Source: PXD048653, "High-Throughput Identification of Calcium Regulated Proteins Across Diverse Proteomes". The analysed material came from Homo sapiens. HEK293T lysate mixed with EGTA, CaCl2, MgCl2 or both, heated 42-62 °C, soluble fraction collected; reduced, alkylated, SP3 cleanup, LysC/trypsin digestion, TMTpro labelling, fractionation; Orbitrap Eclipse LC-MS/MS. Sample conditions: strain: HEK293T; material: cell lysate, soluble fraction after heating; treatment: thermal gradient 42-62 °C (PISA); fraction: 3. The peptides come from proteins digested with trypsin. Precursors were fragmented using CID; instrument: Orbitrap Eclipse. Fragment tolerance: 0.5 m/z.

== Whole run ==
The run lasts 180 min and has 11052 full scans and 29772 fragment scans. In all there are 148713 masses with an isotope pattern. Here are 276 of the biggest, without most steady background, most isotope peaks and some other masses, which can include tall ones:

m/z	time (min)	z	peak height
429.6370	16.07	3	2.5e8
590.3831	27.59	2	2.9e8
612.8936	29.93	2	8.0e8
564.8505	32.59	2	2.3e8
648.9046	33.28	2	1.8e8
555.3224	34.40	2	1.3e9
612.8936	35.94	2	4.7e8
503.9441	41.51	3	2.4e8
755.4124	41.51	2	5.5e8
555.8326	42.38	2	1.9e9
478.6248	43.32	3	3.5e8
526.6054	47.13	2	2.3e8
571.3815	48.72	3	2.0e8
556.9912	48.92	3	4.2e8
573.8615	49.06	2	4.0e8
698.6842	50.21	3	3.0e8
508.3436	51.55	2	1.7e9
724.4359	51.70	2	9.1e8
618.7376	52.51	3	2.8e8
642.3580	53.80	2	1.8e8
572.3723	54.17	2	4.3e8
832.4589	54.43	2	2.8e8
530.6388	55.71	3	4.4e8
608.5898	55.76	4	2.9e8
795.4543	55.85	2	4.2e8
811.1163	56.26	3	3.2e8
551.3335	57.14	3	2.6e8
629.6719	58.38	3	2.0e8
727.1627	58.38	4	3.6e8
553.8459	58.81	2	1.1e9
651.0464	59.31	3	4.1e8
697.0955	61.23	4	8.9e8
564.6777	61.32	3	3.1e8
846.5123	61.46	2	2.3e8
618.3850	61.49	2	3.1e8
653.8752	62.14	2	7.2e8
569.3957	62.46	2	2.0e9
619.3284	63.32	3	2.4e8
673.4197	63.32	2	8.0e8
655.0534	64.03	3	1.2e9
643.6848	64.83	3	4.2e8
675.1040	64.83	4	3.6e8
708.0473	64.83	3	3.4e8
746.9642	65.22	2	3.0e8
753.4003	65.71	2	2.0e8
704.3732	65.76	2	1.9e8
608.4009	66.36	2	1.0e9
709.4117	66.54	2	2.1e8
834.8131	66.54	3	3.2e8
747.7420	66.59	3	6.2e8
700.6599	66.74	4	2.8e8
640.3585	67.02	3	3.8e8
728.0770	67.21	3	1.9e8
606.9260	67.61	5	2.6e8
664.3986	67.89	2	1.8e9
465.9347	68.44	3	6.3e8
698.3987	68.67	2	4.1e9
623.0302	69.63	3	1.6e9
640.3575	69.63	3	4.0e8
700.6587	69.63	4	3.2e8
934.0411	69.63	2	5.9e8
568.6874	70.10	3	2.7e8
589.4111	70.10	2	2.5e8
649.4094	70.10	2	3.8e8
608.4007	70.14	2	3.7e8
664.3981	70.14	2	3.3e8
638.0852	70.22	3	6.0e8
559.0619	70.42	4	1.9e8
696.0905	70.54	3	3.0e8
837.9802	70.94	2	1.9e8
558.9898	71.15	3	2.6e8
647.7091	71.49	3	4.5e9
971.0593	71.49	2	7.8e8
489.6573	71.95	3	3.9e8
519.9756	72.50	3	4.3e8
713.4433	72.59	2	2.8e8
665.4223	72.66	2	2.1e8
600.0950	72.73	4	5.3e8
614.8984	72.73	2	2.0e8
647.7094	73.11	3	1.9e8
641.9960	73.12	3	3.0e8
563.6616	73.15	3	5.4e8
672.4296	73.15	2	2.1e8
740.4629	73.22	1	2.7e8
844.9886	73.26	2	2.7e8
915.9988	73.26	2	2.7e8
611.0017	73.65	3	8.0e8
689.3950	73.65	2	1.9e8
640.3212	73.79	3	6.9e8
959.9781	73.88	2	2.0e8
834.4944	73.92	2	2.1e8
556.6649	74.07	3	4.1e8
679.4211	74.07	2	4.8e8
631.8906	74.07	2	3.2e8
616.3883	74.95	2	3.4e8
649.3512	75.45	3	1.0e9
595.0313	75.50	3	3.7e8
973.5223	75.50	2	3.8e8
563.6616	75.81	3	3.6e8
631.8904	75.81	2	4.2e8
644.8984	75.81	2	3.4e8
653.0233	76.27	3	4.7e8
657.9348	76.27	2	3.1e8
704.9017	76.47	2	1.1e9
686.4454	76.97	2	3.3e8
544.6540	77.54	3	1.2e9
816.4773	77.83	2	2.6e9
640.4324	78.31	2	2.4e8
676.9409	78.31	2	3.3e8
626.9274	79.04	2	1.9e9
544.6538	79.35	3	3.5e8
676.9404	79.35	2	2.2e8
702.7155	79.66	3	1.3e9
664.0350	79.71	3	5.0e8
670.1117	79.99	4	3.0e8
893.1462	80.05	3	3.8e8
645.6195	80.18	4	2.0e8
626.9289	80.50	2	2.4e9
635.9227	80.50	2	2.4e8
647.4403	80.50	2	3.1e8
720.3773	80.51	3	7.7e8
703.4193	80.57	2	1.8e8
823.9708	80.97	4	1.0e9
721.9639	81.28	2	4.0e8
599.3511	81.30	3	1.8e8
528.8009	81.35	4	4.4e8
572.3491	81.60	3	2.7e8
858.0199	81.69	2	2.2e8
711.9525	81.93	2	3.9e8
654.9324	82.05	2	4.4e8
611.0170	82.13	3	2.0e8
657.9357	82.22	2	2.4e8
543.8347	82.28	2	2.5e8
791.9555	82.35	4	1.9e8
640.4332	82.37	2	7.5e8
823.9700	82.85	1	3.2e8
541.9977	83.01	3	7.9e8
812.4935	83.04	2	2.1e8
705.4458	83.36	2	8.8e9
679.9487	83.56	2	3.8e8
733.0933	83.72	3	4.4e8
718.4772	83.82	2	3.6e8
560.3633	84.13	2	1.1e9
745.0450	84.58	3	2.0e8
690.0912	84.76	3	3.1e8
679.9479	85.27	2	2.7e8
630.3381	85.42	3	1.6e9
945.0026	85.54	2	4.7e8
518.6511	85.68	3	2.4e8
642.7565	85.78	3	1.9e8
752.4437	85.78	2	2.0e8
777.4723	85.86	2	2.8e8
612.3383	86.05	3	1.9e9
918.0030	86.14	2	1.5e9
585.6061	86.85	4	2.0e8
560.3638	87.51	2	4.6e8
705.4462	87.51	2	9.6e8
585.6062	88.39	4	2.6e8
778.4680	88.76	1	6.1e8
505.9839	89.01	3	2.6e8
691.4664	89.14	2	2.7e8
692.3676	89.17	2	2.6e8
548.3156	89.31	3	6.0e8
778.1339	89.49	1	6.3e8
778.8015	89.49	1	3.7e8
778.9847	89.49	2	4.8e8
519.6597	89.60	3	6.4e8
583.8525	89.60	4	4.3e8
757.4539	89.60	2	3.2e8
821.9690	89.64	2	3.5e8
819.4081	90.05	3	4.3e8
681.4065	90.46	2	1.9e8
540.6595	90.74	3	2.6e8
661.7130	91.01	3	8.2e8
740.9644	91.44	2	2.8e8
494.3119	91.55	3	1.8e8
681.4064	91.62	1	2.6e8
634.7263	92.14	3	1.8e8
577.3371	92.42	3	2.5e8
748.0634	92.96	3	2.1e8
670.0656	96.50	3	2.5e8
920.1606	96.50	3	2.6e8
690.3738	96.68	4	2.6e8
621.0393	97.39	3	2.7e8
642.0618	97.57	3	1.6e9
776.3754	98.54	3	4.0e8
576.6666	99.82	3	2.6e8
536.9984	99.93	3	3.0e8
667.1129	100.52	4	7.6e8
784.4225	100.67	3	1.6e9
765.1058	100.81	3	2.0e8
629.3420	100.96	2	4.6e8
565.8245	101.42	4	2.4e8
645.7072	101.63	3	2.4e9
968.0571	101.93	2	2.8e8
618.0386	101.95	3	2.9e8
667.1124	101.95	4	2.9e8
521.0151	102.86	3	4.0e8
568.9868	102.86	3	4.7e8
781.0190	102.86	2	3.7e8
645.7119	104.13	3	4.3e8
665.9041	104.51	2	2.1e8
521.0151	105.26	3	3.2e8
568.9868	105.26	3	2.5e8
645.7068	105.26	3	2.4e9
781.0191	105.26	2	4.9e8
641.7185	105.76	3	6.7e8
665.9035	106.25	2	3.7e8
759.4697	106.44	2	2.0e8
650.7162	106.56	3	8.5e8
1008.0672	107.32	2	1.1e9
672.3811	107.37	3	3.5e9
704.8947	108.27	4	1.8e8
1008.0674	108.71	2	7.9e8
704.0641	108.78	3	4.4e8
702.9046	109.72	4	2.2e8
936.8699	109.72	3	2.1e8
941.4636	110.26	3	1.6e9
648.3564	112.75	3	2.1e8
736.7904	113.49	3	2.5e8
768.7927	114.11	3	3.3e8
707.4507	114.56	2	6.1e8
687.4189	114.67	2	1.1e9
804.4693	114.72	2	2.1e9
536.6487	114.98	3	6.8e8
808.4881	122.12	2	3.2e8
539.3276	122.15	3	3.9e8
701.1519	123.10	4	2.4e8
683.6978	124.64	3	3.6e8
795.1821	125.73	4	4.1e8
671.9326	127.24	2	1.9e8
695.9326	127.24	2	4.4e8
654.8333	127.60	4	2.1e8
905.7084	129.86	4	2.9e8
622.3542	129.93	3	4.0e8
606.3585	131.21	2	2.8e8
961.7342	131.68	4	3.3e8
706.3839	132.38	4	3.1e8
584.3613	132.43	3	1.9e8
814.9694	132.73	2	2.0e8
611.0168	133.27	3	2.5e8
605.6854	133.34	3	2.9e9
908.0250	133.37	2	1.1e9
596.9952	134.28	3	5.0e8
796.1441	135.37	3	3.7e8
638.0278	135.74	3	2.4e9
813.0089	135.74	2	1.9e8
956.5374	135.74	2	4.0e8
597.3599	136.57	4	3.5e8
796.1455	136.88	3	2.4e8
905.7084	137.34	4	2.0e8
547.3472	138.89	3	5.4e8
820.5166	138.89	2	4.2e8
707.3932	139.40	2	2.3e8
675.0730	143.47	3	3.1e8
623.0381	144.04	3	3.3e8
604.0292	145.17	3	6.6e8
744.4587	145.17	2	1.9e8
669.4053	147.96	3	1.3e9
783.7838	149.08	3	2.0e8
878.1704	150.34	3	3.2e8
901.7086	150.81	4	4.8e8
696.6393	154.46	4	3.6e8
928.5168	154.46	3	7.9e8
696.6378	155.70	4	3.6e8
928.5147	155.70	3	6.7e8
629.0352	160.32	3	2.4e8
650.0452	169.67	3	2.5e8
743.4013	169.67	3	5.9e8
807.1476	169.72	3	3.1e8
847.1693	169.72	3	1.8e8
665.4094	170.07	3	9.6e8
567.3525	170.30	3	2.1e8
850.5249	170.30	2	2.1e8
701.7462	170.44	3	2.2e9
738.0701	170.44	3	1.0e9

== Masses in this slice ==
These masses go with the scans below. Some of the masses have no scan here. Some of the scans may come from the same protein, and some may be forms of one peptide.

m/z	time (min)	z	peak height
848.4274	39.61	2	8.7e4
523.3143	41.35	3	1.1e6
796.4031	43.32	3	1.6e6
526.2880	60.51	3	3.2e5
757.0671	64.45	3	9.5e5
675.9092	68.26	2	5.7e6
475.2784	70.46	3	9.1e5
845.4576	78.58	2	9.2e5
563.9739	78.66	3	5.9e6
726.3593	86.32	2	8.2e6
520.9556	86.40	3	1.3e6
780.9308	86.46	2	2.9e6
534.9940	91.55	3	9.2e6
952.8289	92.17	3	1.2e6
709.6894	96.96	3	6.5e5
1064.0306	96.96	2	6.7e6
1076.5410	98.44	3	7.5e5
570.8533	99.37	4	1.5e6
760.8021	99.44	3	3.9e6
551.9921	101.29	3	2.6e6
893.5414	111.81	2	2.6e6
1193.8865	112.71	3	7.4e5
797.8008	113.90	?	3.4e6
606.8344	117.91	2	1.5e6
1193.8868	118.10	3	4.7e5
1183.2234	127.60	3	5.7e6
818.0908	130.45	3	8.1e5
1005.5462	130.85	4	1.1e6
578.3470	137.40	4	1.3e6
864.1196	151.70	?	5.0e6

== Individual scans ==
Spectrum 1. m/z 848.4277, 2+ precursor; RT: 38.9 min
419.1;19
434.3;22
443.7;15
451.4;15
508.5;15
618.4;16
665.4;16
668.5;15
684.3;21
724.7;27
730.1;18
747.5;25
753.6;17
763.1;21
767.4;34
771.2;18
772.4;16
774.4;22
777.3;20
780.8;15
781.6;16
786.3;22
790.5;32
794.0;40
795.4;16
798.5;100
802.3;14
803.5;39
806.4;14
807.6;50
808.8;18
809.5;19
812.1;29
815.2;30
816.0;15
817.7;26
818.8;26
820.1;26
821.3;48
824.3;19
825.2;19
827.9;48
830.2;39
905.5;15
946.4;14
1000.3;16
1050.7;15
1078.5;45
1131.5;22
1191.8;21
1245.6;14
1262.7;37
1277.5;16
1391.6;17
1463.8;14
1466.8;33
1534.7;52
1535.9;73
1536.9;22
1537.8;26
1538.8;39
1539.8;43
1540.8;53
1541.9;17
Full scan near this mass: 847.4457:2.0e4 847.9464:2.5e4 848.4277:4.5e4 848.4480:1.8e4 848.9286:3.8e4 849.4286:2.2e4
Peak labels:
618.4: y_5
747.5: y_6 +E
1131.5: y_9 +QQQ
1262.7: y_10 +M
821.3: b_4
1078.5: b_6 +QE
665.4: a_3
434.3: y_3 or b_1
1245.6: b_8-NH3 or y_10-NH3
Possible sequences:
* (tmtpro)-EMQQQELAQMR - highly likely

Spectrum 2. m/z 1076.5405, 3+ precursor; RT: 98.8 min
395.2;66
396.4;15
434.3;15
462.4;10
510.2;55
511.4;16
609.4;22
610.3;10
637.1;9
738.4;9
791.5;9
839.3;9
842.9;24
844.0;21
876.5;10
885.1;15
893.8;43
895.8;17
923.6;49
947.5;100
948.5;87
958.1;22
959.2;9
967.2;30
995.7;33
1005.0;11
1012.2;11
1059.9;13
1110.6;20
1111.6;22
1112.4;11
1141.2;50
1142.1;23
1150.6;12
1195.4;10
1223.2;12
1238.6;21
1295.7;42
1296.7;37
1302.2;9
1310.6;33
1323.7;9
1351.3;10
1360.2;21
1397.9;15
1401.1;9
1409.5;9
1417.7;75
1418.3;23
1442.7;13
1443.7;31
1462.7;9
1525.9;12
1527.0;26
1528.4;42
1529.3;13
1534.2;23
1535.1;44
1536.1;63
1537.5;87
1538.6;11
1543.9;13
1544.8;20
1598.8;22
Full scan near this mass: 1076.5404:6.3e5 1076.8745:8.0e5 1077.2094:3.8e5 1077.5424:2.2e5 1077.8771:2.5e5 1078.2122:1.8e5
Peak labels:
395.2: y_3 +GYR
510.2: y_4 +N(deam)
609.4: y_5 +V
947.5: y_8 +PLQ
1110.6: y_9 +Y
1238.6: y_10 +Q
1295.7: y_11 +G
1442.7: y_12 +F
1543.9: y_13 +T
1397.9: y_21++
434.3: b_1 +(tmtpro)-E
923.6: b_3 +GK(tmtpro)
462.4: b_3++
842.9: b_9++
967.2: b_11++ +TF
995.7: b_12++ +G
1059.9: b_13++ +Q
1141.2: b_14++ +Y
1310.6: b_17++ +PLQ
1417.7: b_19++ +VN(deam)
958.1: b_11-H2O++
893.8: b_10++ or y_15++
511.4: y_4 M+1
610.3: y_5 M+1
1296.7: y_11 M+1
Possible sequences:
* (tmtpro)-EGK(tmtpro)PFC(cam)NNETFGQYPLQVN(deam)GYR - almost certain

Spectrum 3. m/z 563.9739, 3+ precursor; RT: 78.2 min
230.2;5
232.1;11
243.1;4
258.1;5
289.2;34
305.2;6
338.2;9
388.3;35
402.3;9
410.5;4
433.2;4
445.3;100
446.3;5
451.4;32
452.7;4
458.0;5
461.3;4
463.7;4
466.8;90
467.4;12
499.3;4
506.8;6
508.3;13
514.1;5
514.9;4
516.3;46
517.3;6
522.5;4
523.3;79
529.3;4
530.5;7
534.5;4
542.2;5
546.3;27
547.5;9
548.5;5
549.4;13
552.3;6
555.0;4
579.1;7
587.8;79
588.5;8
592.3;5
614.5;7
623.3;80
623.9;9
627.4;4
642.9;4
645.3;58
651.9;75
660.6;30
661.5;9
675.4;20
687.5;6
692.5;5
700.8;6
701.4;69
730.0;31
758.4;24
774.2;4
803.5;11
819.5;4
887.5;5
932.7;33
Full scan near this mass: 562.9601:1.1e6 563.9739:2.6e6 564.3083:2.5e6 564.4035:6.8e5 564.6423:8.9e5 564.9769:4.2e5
Peak labels:
232.1: y_2 +GR
289.2: y_3 +G
388.3: y_4 +V
445.3: y_5 +G
516.3: y_6 +A
645.3: y_7 +E
758.4: y_8 +L
887.5: y_9 +E
508.3: y_10++ +Q
433.2: b_2 +(tmtpro)-AG
546.3: b_3 +L
675.4: b_4 +E
338.2: b_4++
803.5: b_5 +Q
402.3: b_5++
523.3: b_7++ +EL
587.8: b_8++ +E
623.3: b_9++ +A
651.9: b_10++ +G
701.4: b_11++ +V
730.0: b_12++ +G
446.3: y_5 M+1
517.3: y_6 M+1
547.5: b_3 M+1
Possible sequences:
* (tmtpro)-AGLEQELEAGVGGR - almost certain

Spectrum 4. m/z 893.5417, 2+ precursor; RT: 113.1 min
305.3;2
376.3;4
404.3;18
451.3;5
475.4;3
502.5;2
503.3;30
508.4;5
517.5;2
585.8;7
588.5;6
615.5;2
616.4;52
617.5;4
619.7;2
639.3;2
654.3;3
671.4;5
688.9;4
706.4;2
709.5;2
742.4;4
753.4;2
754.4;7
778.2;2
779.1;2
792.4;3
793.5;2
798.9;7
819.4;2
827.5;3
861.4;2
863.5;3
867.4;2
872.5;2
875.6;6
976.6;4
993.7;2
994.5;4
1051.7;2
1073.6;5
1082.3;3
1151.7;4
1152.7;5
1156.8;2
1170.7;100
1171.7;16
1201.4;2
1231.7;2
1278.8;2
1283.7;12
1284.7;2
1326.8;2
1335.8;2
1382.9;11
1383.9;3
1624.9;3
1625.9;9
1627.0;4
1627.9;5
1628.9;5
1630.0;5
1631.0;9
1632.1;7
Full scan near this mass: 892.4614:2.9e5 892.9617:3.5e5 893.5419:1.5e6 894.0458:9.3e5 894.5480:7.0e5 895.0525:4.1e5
Peak labels:
451.3: y_1 +K(tmtpro)
508.4: y_2 +G
671.4: y_3 +Y
742.4: y_4 +A
976.6: y_6 +SF
1073.6: y_7 +P
1170.7: y_8 +P
1283.7: y_9 +I
1382.9: y_10 +V
404.3: b_1 +(tmtpro)-V
503.3: b_2 +V
616.4: b_3 +I
1278.8: b_9
1335.8: b_10 +G
872.5: y_5-NH3
1152.7: y_8-H2O
376.3: a_1
475.4: a_2
588.5: a_3
617.5: b_3 M+1
1171.7: y_8 M+1
1284.7: y_9 M+1
1383.9: y_10 M+1
Possible sequences:
* (tmtpro)-VVIPPSFAYGK(tmtpro) - almost certain

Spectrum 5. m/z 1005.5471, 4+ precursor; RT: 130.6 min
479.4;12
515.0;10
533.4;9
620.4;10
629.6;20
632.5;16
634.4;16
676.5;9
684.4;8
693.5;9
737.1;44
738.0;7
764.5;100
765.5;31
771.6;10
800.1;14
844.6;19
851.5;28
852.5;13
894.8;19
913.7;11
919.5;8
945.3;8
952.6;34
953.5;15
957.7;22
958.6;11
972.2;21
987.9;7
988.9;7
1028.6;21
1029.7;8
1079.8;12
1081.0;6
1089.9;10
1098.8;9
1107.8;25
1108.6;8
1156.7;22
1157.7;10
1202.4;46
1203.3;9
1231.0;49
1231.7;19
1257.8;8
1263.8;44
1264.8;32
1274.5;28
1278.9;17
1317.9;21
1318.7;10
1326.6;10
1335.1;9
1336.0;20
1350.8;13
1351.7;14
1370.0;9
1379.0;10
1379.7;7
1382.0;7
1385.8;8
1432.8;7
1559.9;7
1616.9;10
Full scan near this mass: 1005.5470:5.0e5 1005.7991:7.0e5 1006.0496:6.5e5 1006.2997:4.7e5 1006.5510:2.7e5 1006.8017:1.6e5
Peak labels:
764.5: y_7
851.5: y_8 +S
952.6: y_9 +T
1263.8: y_12 +PTI
632.5: y_12++
1350.8: y_13 +S
894.8: y_17++
945.3: y_18++ +T
1089.9: y_21++ +TST
1202.4: y_23++ +PQ
1231.0: y_24++ +G
1274.5: y_25++ +S
1317.9: y_26++ +S
1382.0: y_27++ +Q
533.4: b_2 +(tmtpro)-EV
634.4: b_3 +T
844.6: b_5 +PI
957.7: b_6 +L
1028.6: b_7 +A
1156.7: b_8 +Q
1257.8: b_9 +T
629.6: b_9++
1385.8: b_10 +Q
737.1: b_11++ +S
1559.9: b_12 +S
1616.9: b_13 +G
972.2: b_16++ +PQT
1278.9: b_22++
1379.0: b_24++ +LS
1107.8: b_19-H2O++
1370.0: b_24-H2O++
765.5: y_7 M+1
852.5: y_8 M+1
953.5: y_9 M+1
958.6: b_6 M+1
1029.7: b_7 M+1
1157.7: b_8 M+1
1264.8: y_12 M+1
Possible sequences:
* (tmtpro)-EVTPILAQTQSSGPQTSTTPQVLSPTITSPPNALPR - almost certain

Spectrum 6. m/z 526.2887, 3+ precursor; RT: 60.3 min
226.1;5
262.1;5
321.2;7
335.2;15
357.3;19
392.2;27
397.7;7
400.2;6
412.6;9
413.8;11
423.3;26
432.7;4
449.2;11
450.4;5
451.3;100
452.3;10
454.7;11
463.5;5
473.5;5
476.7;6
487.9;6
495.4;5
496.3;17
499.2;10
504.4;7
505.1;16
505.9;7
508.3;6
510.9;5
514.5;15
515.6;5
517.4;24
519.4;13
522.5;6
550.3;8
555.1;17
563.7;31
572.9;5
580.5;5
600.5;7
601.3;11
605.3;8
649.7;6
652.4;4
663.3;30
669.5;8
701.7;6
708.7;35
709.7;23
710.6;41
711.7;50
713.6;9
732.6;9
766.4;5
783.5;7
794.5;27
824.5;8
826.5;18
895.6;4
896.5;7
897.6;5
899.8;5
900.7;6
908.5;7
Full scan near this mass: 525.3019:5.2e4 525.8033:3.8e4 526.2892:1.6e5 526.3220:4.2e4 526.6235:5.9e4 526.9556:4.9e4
Peak labels:
451.3: y_1 +K(tmtpro)
669.5: y_3 +M(ox)A
335.2: y_3++
783.5: y_4 +N
392.2: y_4++
514.5: y_6++ +LM
550.3: b_2 +(tmtpro)-MN
663.3: b_3 +L
794.5: b_4 +M
397.7: b_4++
908.5: b_5 +N
454.7: b_5++
563.7: b_7++ +M(ox)A
504.4: y_2-H2O
652.4: y_3-NH3
519.4: b_6-H2O++
555.1: b_7-H2O++
452.3: y_1 M+1
Possible sequences:
* (tmtpro)-MNLMNM(ox)AK(tmtpro) - almost certain

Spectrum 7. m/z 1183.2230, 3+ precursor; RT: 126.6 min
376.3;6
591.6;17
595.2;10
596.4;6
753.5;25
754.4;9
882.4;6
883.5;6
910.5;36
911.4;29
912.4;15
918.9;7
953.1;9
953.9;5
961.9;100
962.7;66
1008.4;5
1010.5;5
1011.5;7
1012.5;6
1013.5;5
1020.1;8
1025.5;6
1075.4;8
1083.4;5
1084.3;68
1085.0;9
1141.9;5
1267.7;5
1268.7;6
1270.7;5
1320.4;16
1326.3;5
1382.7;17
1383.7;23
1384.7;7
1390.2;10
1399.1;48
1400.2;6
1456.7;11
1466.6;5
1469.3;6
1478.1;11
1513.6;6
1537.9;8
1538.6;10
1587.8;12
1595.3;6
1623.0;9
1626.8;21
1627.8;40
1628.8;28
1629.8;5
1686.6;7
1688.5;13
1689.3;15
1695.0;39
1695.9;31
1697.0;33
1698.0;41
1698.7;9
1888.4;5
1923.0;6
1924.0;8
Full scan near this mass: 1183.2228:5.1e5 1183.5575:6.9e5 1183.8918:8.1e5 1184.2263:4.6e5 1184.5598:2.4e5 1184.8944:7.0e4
Peak labels:
595.2: y_4
910.5: y_6 +WE
1025.5: y_7 +D
591.6: y_8++ +R
961.9: y_15++
1083.4: y_17++ +ED
376.3: b_1 +(tmtpro)-A
753.5: b_4 +VYD
882.4: b_5 +E
1010.5: b_6 +Q
1267.7: b_9 +GTV
1382.7: b_10 +D
1626.8: b_12 +ED
1008.4: y_7-NH3
754.4: b_4 M+1
Possible sequences:
* (tmtpro)-AVYDEQGTVDEDSPVLTQDRDWEAYWR - highly likely

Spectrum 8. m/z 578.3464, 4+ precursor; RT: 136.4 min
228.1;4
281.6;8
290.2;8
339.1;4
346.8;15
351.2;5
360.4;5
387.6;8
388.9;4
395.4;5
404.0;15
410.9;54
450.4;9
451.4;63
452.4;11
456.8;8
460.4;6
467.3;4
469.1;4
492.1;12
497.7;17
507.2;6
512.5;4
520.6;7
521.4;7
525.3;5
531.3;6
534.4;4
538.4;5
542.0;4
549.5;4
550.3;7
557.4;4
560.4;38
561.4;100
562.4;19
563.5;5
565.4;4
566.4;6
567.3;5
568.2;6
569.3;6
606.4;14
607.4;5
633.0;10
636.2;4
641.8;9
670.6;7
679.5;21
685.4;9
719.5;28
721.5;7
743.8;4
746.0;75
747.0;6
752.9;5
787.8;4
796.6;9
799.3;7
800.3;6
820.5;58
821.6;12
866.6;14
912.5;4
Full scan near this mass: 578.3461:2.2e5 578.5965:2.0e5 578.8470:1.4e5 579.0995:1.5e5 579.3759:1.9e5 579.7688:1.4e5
Peak labels:
451.4: y_1 +K(tmtpro)
290.2: y_2++ +Q
346.8: y_3++ +L
404.0: y_4++ +N
746.0: y_10++
796.6: y_11++ +T
606.4: b_3 +(tmtpro)-IST
719.5: b_4 +I
820.5: b_5 +T
410.9: b_5++
679.5: b_10++
866.6: b_13++ +FNL
561.4: y_2-H2O
452.4: y_1 M+1
562.4: y_2-H2O M+1
607.4: b_3 M+1
821.6: b_5 M+1
Possible sequences:
* (tmtpro)-ISTITPQIQAFNLQK(tmtpro) - almost certain

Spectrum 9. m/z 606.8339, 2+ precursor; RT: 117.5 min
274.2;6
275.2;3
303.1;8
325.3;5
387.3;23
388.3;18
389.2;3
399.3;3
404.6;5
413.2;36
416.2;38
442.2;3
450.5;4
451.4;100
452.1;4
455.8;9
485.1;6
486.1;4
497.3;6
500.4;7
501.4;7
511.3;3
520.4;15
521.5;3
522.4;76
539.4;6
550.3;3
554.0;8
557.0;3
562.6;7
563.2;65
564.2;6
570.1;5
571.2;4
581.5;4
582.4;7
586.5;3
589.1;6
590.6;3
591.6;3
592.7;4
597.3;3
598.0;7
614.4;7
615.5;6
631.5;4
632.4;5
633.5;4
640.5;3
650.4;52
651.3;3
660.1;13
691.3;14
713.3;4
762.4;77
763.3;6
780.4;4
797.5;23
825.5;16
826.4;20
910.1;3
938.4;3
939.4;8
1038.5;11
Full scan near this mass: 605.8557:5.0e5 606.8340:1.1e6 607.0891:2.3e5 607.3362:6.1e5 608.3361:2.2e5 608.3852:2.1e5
Peak labels:
451.4: y_1 +K(tmtpro)
522.4: y_2 +A
650.4: y_3 +Q
797.5: y_4 +F
455.8: y_5++ +L
520.4: y_6++ +E
303.1: b_2 +(ac)-ME
416.2: b_3 +L
563.2: b_4 +F
691.3: b_5 +Q
762.4: b_6 +A
632.4: y_3-H2O
780.4: y_4-NH3
564.2: b_4 M+1
651.3: y_3 M+1
763.3: b_6 M+1
Possible sequences:
* (ac)-MELFQAK(tmtpro) - almost certain

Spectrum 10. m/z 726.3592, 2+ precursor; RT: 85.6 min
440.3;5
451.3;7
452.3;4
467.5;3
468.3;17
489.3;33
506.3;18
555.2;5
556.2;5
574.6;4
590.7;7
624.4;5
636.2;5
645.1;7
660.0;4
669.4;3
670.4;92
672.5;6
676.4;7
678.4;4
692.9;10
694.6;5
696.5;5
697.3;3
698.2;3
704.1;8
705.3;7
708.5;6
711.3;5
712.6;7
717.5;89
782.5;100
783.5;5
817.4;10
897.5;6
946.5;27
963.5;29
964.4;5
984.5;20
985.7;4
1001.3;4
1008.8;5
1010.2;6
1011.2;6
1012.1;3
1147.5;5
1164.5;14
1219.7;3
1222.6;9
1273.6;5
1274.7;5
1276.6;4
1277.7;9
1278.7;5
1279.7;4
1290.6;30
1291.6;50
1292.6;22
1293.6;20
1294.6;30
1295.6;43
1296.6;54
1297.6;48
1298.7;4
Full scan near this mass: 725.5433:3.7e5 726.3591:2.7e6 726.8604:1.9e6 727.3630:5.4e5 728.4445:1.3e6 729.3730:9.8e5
Peak labels:
506.3: y_3 +W(diox)LR
782.5: y_5 +FE
897.5: y_6 +D
984.5: y_7 +S
468.3: b_1 +(tmtpro)-Y
670.4: b_3 +SD
817.4: b_4 +F
946.5: b_5 +E
1164.5: b_6 +W(diox)
1277.7: b_7 +L
489.3: y_3-NH3
717.5: precursor-H2O++
783.5: y_5 M+1
1278.7: b_7 M+1
Possible sequences:
* (tmtpro)-YSDFEW(diox)LR - highly likely

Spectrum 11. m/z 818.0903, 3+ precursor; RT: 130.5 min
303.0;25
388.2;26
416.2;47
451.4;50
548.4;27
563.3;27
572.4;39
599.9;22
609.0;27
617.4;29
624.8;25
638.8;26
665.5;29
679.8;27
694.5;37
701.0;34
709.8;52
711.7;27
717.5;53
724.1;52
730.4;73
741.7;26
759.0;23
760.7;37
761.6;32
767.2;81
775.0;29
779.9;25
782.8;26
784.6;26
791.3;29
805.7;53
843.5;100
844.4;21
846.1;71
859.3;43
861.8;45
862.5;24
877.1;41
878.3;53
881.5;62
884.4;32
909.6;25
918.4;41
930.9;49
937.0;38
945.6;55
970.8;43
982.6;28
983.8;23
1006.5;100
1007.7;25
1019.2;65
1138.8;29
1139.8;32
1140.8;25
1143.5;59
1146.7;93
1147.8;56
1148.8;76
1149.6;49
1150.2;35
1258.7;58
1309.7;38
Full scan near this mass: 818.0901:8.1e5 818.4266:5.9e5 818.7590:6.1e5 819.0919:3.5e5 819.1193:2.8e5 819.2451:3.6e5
Peak labels:
617.4: y_5
730.4: y_6 +L
843.5: y_7 +I
1006.5: y_8 +Y
1143.5: y_9 +H
572.4: y_9++
1258.7: y_10 +D
846.1: y_11++ +K(tmtpro)
881.5: y_12++ +A
945.6: y_13++ +Q
1019.2: y_14++ +F
679.8: y_14+++
303.0: b_2 +(ac)-ME
416.2: b_3 +L
1309.7: b_8
724.1: b_9++ +H
805.7: b_10++ +Y
861.8: b_11++ +I
918.4: b_12++ +L
982.6: b_13++ +Q
1139.8: b_16++ +QGE
909.6: b_12-H2O++
388.2: a_3
563.3: b_4 or y_9-H2O++
717.5: y_15+++ or b_15+++
844.4: y_7 M+1
1007.7: y_8 M+1
Possible sequences:
* (ac)-MELFQAK(tmtpro)DHYILQQGER - almost certain

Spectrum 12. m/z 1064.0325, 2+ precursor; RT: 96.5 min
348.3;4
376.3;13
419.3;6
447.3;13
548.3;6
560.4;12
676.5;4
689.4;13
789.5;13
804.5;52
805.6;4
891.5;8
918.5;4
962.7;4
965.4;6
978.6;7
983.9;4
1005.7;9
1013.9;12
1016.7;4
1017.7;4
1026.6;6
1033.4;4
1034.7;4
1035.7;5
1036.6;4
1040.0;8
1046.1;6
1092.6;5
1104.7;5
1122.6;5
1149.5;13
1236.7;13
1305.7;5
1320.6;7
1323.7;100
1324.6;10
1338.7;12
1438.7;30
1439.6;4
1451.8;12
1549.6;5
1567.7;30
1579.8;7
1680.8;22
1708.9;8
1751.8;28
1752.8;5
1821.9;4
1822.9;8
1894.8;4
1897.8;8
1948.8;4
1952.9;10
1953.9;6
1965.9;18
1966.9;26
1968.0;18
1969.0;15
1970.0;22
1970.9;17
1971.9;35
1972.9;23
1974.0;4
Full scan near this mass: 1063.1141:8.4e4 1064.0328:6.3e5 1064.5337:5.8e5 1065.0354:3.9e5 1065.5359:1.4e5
Peak labels:
548.3: y_4
676.5: y_5 +Q
789.5: y_6 +L
918.5: y_7 +E
1005.7: y_8 +S
1092.6: y_9 +S
1149.5: y_10 +G
1236.7: y_11 +S
1323.7: y_12 +S
1438.7: y_13 +D
1567.7: y_14 +E
1680.8: y_15 +L
1751.8: y_16 +A
376.3: b_1 +(tmtpro)-A
447.3: b_2 +A
560.4: b_3 +L
689.4: b_4 +E
804.5: b_5 +D
891.5: b_6 +S
978.6: b_7 +S
1035.7: b_8 +G
1122.6: b_9 +S
1338.7: b_11 +SE
1451.8: b_12 +L
1579.8: b_13 +Q
1708.9: b_14 +E
1821.9: b_15 +I
1952.9: b_16 +M
1305.7: y_12-H2O
1549.6: y_14-H2O
1104.7: b_9-H2O
1320.6: b_11-H2O
348.3: a_1
805.6: b_5 M+1
1036.6: b_8 M+1
1324.6: y_12 M+1
1439.6: y_13 M+1
1752.8: y_16 M+1
1953.9: b_16 M+1
Possible sequences:
* (tmtpro)-AALEDSSGSSELQEIMR - almost certain

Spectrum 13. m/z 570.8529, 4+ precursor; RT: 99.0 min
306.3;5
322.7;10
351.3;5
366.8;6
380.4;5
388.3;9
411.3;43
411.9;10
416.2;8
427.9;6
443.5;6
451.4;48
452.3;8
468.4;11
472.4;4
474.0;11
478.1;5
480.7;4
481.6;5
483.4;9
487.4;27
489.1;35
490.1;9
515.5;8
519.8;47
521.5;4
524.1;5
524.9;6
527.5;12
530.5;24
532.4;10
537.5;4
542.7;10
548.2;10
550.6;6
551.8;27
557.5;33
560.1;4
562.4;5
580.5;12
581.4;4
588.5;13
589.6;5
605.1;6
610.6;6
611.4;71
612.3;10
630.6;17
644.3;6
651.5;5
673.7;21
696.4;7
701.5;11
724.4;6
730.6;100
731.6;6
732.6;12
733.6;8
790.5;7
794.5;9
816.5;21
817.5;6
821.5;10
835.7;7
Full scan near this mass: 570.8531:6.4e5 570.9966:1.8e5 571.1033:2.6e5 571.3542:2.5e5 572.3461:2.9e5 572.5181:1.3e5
Peak labels:
451.4: y_1 +K(tmtpro)
611.4: y_2 +C(cam)
724.4: y_3 +L
821.5: y_4 +P
411.3: y_4++
468.4: y_5++ +N
489.1: y_7+++ +PK(tmtpro)
790.5: y_8++ +D
588.5: b_3 +(tmtpro)-AIV
701.5: b_4 +I
816.5: b_5 +D
673.7: b_7++ +PK(tmtpro)
730.6: b_8++ +N
835.7: b_10++ +PL
452.3: y_1 M+1
589.6: b_3 M+1
612.3: y_2 M+1
817.5: b_5 M+1
Possible sequences:
* (tmtpro)-AIVIDPK(tmtpro)NPLC(cam)K(tmtpro) - almost certain

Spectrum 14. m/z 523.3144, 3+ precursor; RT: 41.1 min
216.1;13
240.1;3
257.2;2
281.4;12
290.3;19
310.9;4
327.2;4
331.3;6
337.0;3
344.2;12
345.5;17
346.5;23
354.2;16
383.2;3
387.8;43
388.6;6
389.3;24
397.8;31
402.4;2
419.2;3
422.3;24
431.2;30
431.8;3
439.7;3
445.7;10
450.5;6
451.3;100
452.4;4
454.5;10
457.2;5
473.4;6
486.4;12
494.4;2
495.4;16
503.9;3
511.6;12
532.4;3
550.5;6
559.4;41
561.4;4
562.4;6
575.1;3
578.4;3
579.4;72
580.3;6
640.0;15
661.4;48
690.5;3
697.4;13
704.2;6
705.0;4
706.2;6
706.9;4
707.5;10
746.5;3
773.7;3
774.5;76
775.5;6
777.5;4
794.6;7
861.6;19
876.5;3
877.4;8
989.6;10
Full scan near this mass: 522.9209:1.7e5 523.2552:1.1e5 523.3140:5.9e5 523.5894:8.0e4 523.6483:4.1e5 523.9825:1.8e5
Peak labels:
451.3: y_1 +K(tmtpro)
579.4: y_2 +Q
290.3: y_2++
707.5: y_3 +Q
354.2: y_3++
794.6: y_4 +S
397.8: y_4++
454.5: y_5++ +I
419.2: b_1 +(tmtpro)-N
532.4: b_2 +L
661.4: b_3 +E
774.5: b_4 +I
387.8: b_4++
861.6: b_5 +S
431.2: b_5++
989.6: b_6 +Q
495.4: b_6++
559.4: b_7++ +Q
561.4: y_2-H2O
562.4: y_2-NH3
690.5: y_3-NH3
777.5: y_4-NH3
422.3: b_5-H2O++
486.4: b_6-H2O++
452.4: y_1 M+1
580.3: y_2 M+1
775.5: b_4 M+1
Possible sequences:
* (tmtpro)-NLEISQQK(tmtpro) - almost certain

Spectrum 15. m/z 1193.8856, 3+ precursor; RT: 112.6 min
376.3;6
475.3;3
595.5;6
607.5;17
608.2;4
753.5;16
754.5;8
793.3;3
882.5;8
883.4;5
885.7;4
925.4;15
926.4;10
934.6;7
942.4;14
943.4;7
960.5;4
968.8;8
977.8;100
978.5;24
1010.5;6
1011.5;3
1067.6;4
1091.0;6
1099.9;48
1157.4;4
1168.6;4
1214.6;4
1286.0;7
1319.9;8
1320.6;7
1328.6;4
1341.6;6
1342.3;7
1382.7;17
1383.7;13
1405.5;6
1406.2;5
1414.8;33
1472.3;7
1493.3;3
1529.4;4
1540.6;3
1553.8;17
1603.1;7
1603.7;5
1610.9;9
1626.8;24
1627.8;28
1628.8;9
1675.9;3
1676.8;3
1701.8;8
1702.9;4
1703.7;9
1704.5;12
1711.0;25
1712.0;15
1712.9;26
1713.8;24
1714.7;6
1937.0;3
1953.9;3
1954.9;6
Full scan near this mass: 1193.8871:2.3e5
Relative to scan 7, this peptide measures about 31.99 Da heavier. The peaks in common include scan 7's b_1, b_4, b_5, b_6, b_10 and b_12. Moved by the same mass, divided by the ion's charge: scan 7's y_6 to 942.4, y_8++ to 607.5, y_15++ to 977.8, y_17++ to 1099.9.
Peak labels:
942.4: y_6
607.5: y_8++ +RD
1328.6: y_9 +D
885.7: y_13++
1953.9: y_15 +SP
977.8: y_15++
1099.9: y_17++ +ED
376.3: b_1 +(tmtpro)-A
475.3: b_2 +V
753.5: b_4 +YD
882.5: b_5 +E
1010.5: b_6 +Q
1067.6: b_7 +G
1168.6: b_8 +T
1382.7: b_10 +VD
1626.8: b_12 +ED
1319.9: b_21++
1493.3: b_23++ +W(diox)E
1703.7: b_26++ +AYW
1540.6: y_11-NH3
968.8: y_15-H2O++ or y_15-NH3++
754.5: b_4 M+1
883.4: b_5 M+1
943.4: y_6 M+1
1011.5: b_6 M+1
1383.7: b_10 M+1
1627.8: b_12 M+1
Possible sequences:
* (tmtpro)-AVYDEQGTVDEDSPVLTQDRDW(diox)EAYWR - more likely than not
* (tmtpro)-AVYDEQGTVDEDSPVLTQDRDWEAYW(diox)R - less likely
The doubt is over which residue is modified.

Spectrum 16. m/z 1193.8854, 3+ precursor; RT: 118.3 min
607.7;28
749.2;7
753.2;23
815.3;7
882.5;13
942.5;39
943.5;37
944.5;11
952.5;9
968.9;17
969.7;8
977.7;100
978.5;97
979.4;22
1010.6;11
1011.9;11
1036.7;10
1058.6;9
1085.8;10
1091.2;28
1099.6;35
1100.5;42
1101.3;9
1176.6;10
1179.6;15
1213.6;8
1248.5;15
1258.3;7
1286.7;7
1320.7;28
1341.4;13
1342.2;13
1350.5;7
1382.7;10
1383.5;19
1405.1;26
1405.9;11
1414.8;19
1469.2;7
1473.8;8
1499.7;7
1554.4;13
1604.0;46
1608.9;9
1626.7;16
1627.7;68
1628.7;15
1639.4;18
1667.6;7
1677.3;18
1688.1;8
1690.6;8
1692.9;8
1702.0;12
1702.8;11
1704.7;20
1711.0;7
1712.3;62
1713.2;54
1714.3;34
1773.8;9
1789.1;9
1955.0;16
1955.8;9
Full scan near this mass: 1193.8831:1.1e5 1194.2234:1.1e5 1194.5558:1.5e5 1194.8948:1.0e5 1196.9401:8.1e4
Peak labels:
942.5: y_6
1213.6: y_8 +RD
977.7: y_15++
1099.6: y_17++ +ED
753.2: b_4
882.5: b_5 +E
1010.6: b_6 +Q
1382.7: b_10
1626.7: b_12 +ED
1011.9: b_16++
1405.1: y_23-H2O++
Possible sequences:
* (tmtpro)-AVYDEQGTVDEDSPVLTQDRDW(diox)EAYWR - less likely
* (tmtpro)-AVYDEQGTVDEDSPVLTQDRDWEAYW(diox)R - less likely
The doubt is over which residue is modified.

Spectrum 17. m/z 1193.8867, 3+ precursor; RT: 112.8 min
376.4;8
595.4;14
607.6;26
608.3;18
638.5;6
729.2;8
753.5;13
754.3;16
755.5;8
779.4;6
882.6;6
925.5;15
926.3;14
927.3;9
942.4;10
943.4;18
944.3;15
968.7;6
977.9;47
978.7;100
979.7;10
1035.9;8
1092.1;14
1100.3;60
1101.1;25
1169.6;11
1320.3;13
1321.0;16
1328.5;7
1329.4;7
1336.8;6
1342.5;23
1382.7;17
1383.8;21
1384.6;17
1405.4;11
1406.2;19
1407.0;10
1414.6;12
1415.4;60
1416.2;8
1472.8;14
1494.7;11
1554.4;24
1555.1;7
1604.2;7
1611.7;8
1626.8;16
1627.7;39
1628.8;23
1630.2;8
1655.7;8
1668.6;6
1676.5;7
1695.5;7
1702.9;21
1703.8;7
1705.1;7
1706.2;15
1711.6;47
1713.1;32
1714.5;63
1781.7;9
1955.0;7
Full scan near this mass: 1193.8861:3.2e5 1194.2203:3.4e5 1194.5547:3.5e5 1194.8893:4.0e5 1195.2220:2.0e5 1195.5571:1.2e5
Compared with scan 7, this peptide measures about 31.99 Da heavier. Shared peaks include that scan's b_1, b_4, b_5, b_10, b_12 and y_4. Shifted by that mass, divided by the ion's charge: that scan's y_6 to 942.4, y_8++ to 607.6, y_15++ to 977.9.
Peak labels:
595.4: y_4
942.4: y_6 +W(diox)E
607.6: y_8++ +RD
1328.5: y_9 +D
729.2: y_10++ +Q
779.4: y_11++ +T
977.9: y_15++
1414.6: y_23++
943.4: y_23+++
1035.9: y_25+++ +YD
376.4: b_1 +(tmtpro)-A
638.5: b_3 +VY
753.5: b_4 +D
882.6: b_5 +E
1382.7: b_10
1626.8: b_12 +ED
1405.4: y_23-H2O++
1494.7: b_11-NH3
Possible sequences:
* (tmtpro)-AVYDEQGTVDEDSPVLTQDRDW(diox)EAYWR - more likely than not
* (tmtpro)-AVYDEQGTVDEDSPVLTQDRDWEAYW(diox)R - less likely
The doubt is over which residue is modified.

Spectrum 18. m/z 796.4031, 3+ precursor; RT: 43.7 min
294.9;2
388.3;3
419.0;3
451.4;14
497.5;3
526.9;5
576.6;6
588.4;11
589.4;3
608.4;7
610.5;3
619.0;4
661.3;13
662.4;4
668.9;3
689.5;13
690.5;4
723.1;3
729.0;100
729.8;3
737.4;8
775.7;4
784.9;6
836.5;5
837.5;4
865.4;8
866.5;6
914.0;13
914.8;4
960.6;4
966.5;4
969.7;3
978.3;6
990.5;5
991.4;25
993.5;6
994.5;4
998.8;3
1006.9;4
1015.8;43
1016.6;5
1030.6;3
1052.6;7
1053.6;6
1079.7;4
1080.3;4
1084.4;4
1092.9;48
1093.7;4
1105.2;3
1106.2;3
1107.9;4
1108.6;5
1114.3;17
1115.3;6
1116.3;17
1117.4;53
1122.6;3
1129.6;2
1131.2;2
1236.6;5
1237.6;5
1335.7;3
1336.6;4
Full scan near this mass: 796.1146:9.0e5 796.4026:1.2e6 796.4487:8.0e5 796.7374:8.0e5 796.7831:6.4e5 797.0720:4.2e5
Peak labels:
451.4: y_1 +K(tmtpro)
588.4: y_2 +H
689.5: y_3 +T
836.5: y_4 +F
1052.6: y_6 +SE
608.4: b_3 +(tmtpro)-SSE
737.4: b_4 +E
865.4: b_5 +Q
993.5: b_6 +Q
1236.6: b_8 +QD
619.0: b_8++
1335.7: b_9 +V
589.4: y_2 M+1
690.5: y_3 M+1
866.5: b_5 M+1
994.5: b_6 M+1
1053.6: y_6 M+1
1237.6: b_8 M+1
Possible sequences:
* (tmtpro)-SSEEQQQDVSEFTHK(tmtpro) - highly likely

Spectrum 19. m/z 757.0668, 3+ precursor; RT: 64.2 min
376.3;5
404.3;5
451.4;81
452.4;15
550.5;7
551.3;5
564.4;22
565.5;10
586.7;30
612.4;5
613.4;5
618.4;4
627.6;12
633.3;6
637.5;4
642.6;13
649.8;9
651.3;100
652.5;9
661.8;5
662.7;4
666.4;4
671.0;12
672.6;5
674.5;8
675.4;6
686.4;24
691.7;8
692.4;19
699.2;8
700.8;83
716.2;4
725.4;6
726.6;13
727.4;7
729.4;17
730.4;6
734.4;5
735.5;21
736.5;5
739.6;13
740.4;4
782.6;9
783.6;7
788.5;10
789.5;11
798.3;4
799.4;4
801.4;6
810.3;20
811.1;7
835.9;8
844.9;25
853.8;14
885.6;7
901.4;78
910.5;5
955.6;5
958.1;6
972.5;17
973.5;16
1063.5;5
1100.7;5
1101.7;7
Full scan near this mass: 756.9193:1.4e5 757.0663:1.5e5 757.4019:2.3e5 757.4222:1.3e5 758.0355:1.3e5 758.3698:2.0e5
Peak labels:
451.4: y_1 +K(tmtpro)
564.4: y_2 +I
651.3: y_3 +S
782.6: y_4 +M
649.8: y_9++
404.3: b_1 +(tmtpro)-V
885.6: b_6
972.5: b_7 +S
810.3: b_13++
853.8: b_14++ +S
627.6: b_10-H2O++
671.0: b_11-H2O++
735.5: b_12-H2O++
901.4: b_15-H2O++
376.3: a_1
452.4: y_1 M+1
565.5: y_2 M+1
652.5: y_3 M+1
Possible sequences:
* (tmtpro)-VSSGYSSPTTSEMSIK(tmtpro) - almost certain

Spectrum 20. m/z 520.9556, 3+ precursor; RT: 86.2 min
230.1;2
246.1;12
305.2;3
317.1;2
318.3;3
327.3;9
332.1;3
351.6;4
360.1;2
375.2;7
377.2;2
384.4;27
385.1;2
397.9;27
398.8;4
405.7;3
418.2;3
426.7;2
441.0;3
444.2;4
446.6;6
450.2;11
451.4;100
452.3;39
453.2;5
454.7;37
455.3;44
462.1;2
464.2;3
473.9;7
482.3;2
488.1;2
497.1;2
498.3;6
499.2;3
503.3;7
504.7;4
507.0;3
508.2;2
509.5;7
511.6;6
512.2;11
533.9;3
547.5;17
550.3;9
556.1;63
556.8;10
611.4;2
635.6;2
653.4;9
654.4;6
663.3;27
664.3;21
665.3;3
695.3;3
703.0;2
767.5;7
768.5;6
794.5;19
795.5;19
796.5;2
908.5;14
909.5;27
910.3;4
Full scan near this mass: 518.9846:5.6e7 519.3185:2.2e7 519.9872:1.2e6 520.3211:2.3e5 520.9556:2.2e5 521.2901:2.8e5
Against scan 6, the neutral mass is about 16.00 Da lighter. The peaks in common include that scan's b_2, b_3, b_4, b_4++, b_5, b_5++ and y_1. Shifted by that mass, divided by the ion's charge: that scan's b_7++ to 556.1, y_3 to 653.4, y_3++ to 327.3, y_4 to 767.5, y_4++ to 384.4.
Peak labels:
451.4: y_1 +K(tmtpro)
653.4: y_3 +MA
327.3: y_3++
767.5: y_4 +N
384.4: y_4++
450.2: y_5++ +M
550.3: b_2 +(tmtpro)-MN
663.3: b_3 +L
794.5: b_4 +M
397.9: b_4++
908.5: b_5 +N
454.7: b_5++
556.1: b_7++ +MA
452.3: y_1 M+1
Possible sequences:
* (tmtpro)-MNLMNMAK(tmtpro) - highly likely

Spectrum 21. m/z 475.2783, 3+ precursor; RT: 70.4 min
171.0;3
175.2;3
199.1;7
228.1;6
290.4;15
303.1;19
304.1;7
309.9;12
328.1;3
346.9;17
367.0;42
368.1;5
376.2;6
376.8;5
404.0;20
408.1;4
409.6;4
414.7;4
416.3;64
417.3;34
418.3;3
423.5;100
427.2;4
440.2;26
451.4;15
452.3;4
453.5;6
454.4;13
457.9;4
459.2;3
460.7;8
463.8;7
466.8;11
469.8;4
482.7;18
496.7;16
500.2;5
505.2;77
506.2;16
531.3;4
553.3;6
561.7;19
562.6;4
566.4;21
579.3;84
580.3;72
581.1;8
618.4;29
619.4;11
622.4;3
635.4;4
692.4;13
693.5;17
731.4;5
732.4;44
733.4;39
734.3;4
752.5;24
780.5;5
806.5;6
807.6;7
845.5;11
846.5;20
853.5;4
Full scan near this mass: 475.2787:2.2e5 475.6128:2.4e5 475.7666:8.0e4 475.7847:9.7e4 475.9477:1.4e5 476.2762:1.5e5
Peak labels:
175.2: y_1 +R
303.1: y_2 +Q
416.3: y_3 +L
579.3: y_4 +Y
290.4: y_4++
692.4: y_5 +L
346.9: y_5++
806.5: y_6 +N
404.0: y_6++
376.2: b_1 +(tmtpro)-A
618.4: b_3 +EI
309.9: b_3++
732.4: b_4 +N
367.0: b_4++
845.5: b_5 +L
423.5: b_5++
561.7: b_7++ +YL
505.2: b_2 or b_6++
619.4: b_3 M+1
Possible sequences:
* (tmtpro)-AEINLYLQR - almost certain

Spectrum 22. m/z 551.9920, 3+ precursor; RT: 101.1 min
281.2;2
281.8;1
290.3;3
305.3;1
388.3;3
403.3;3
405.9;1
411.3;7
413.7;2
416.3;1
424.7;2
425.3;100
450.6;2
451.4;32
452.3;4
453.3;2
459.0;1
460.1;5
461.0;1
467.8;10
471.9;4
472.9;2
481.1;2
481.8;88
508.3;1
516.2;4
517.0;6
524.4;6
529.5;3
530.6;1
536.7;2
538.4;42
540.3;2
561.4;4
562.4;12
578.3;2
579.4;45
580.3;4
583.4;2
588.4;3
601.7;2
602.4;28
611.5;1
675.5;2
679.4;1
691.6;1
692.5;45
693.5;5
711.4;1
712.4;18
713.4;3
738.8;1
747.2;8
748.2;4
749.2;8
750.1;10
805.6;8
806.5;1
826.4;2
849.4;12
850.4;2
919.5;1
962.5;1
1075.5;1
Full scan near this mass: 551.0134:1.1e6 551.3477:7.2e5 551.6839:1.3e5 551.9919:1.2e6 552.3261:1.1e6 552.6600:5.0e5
Peak labels:
451.4: y_1 +K(tmtpro)
579.4: y_2 +Q
290.3: y_2++
692.5: y_3 +L
481.8: b_6++
538.4: b_7++ +L
602.4: b_8++ +Q
561.4: y_2-H2O
562.4: y_2-NH3
675.5: y_3-NH3
529.5: b_7-H2O++
452.3: y_1 M+1
580.3: y_2 M+1
693.5: y_3 M+1
Possible sequences:
* (tmtpro)-NAMNLNLQK(tmtpro) - more likely than not
* (tmtpro)-NAMNNLLQK(tmtpro) - less likely
Two adjacent residues could be the other way round.

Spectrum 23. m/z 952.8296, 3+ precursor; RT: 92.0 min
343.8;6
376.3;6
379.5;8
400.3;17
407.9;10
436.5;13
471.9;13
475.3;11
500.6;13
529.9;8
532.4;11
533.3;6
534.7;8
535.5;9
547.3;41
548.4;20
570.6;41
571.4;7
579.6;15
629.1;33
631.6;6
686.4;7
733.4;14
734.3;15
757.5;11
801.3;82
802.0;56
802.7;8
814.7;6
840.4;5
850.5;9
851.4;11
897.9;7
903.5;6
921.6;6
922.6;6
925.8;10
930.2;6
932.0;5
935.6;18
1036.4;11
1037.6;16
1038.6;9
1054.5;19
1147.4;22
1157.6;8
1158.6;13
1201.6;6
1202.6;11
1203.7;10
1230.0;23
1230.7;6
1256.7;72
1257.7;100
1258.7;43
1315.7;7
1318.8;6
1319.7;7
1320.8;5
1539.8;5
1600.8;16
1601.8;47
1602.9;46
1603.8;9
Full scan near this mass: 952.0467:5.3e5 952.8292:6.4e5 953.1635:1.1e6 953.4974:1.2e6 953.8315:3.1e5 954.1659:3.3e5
Peak labels:
400.3: y_4
547.3: y_5 +F
733.4: y_7 +SV
631.6: y_12++
1318.8: y_13 +G
1600.8: y_17
801.3: y_17++
850.5: y_18++ +V
376.3: b_1 +(tmtpro)-A
475.3: b_2 +V
532.4: b_3 +G
686.4: b_5 +PG
343.8: b_5++
757.5: b_6 +A
436.5: b_8++ +GG
471.9: b_9++ +A
1157.6: b_12 +GSA
1256.7: b_13 +V
629.1: b_13++
734.3: b_16++ +PGG
407.9: b_7++ or y_8-H2O++
548.4: y_5 M+1
Possible sequences:
* (tmtpro)-AVGPGAGGAGSAVPGGAGPC(cam)ATVSVFPGAR - highly likely

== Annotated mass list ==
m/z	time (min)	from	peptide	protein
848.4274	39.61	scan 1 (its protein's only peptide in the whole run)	(tmtpro)-EMQQQELAQMR	TAF4 (rests on one peptide)
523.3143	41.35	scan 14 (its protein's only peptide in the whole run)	(tmtpro)-NLEISQQK(tmtpro)	YTHDC2 (rests on one peptide)
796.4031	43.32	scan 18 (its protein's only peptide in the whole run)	(tmtpro)-SSEEQQQDVSEFTHK(tmtpro)	USP28 (rests on one peptide)
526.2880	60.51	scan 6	(tmtpro)-MNLMNM(ox)AK(tmtpro)	RUFY3 (or a close relative)
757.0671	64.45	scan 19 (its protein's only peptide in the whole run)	(tmtpro)-VSSGYSSPTTSEMSIK(tmtpro)	TTC28 (rests on one peptide)
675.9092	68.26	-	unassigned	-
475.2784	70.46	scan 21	(tmtpro)-AEINLYLQR	FKBP7
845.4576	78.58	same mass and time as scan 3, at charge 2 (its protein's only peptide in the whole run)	(tmtpro)-AGLEQELEAGVGGR	PRMT6 (rests on one peptide)
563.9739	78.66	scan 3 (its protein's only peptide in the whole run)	(tmtpro)-AGLEQELEAGVGGR	PRMT6 (rests on one peptide)
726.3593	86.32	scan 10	(tmtpro)-YSDFEW(diox)LR	SNX3
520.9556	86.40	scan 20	(tmtpro)-MNLMNMAK(tmtpro)	RUFY3 (or a close relative)
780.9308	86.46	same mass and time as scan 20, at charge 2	(tmtpro)-MNLMNMAK(tmtpro)	RUFY3 (or a close relative)
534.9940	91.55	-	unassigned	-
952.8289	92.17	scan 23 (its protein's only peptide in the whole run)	(tmtpro)-AVGPGAGGAGSAVPGGAGPC(cam)ATVSVFPGAR	CARM1 (rests on one peptide)
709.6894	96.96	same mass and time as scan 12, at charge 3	(tmtpro)-AALEDSSGSSELQEIMR	EPS8
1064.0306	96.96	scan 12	(tmtpro)-AALEDSSGSSELQEIMR	EPS8
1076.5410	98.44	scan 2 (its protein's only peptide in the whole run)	(tmtpro)-EGK(tmtpro)PFC(cam)NNETFGQYPLQVN(deam)GYR	USP28 (rests on one peptide)
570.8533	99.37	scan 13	(tmtpro)-AIVIDPK(tmtpro)NPLC(cam)K(tmtpro)	CDC27
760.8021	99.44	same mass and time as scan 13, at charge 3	(tmtpro)-AIVIDPK(tmtpro)NPLC(cam)K(tmtpro)	CDC27
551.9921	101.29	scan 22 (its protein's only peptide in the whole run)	(tmtpro)-NAMNLNLQK(tmtpro) (uncertain)	CIMIP4, if the peptide is right (rests on one peptide)
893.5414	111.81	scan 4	(tmtpro)-VVIPPSFAYGK(tmtpro)	FKBP7
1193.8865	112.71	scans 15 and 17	(tmtpro)-AVYDEQGTVDEDSPVLTQDRDW(diox)EAYWR (site uncertain)	DNAJC9
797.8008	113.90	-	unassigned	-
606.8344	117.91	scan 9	(ac)-MELFQAK(tmtpro)	INPP5F
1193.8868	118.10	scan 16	(tmtpro)-AVYDEQGTVDEDSPVLTQDRDW(diox)EAYWR (only a guess)	DNAJC9, if the peptide is right
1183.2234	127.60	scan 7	(tmtpro)-AVYDEQGTVDEDSPVLTQDRDWEAYWR	DNAJC9
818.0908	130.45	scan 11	(ac)-MELFQAK(tmtpro)DHYILQQGER	INPP5F
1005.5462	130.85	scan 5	(tmtpro)-EVTPILAQTQSSGPQTSTTPQVLSPTITSPPNALPR	CDC27
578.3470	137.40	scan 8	(tmtpro)-ISTITPQIQAFNLQK(tmtpro)	CDC27
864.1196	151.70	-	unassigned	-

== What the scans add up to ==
- Scans 2 and 18: 2 peptides of Ubiquitin carboxyl-terminal hydrolase 28 (USP28, Q96RU2). These scans cover residues 248-262 and 303-324 of its 1077 residues.
- Scans 4 and 21: 2 peptides of Peptidyl-prolyl cis-trans isomerase FKBP7 (FKBP7, Q9Y680). These scans cover residues 111-121 and 168-176 of its 222 residues.
- Scans 5, 8 and 13: 3 peptides of Cell division cycle protein 27 homolog (CDC27, P30260). These scans cover residues 341-376, 442-456 and 695-706 of its 824 residues.
- Scans 9 and 11: 2 peptides of Phosphatidylinositide phosphatase SAC2 (INPP5F, Q9Y2H2). These scans cover residues 1-17 of its 1132 residues.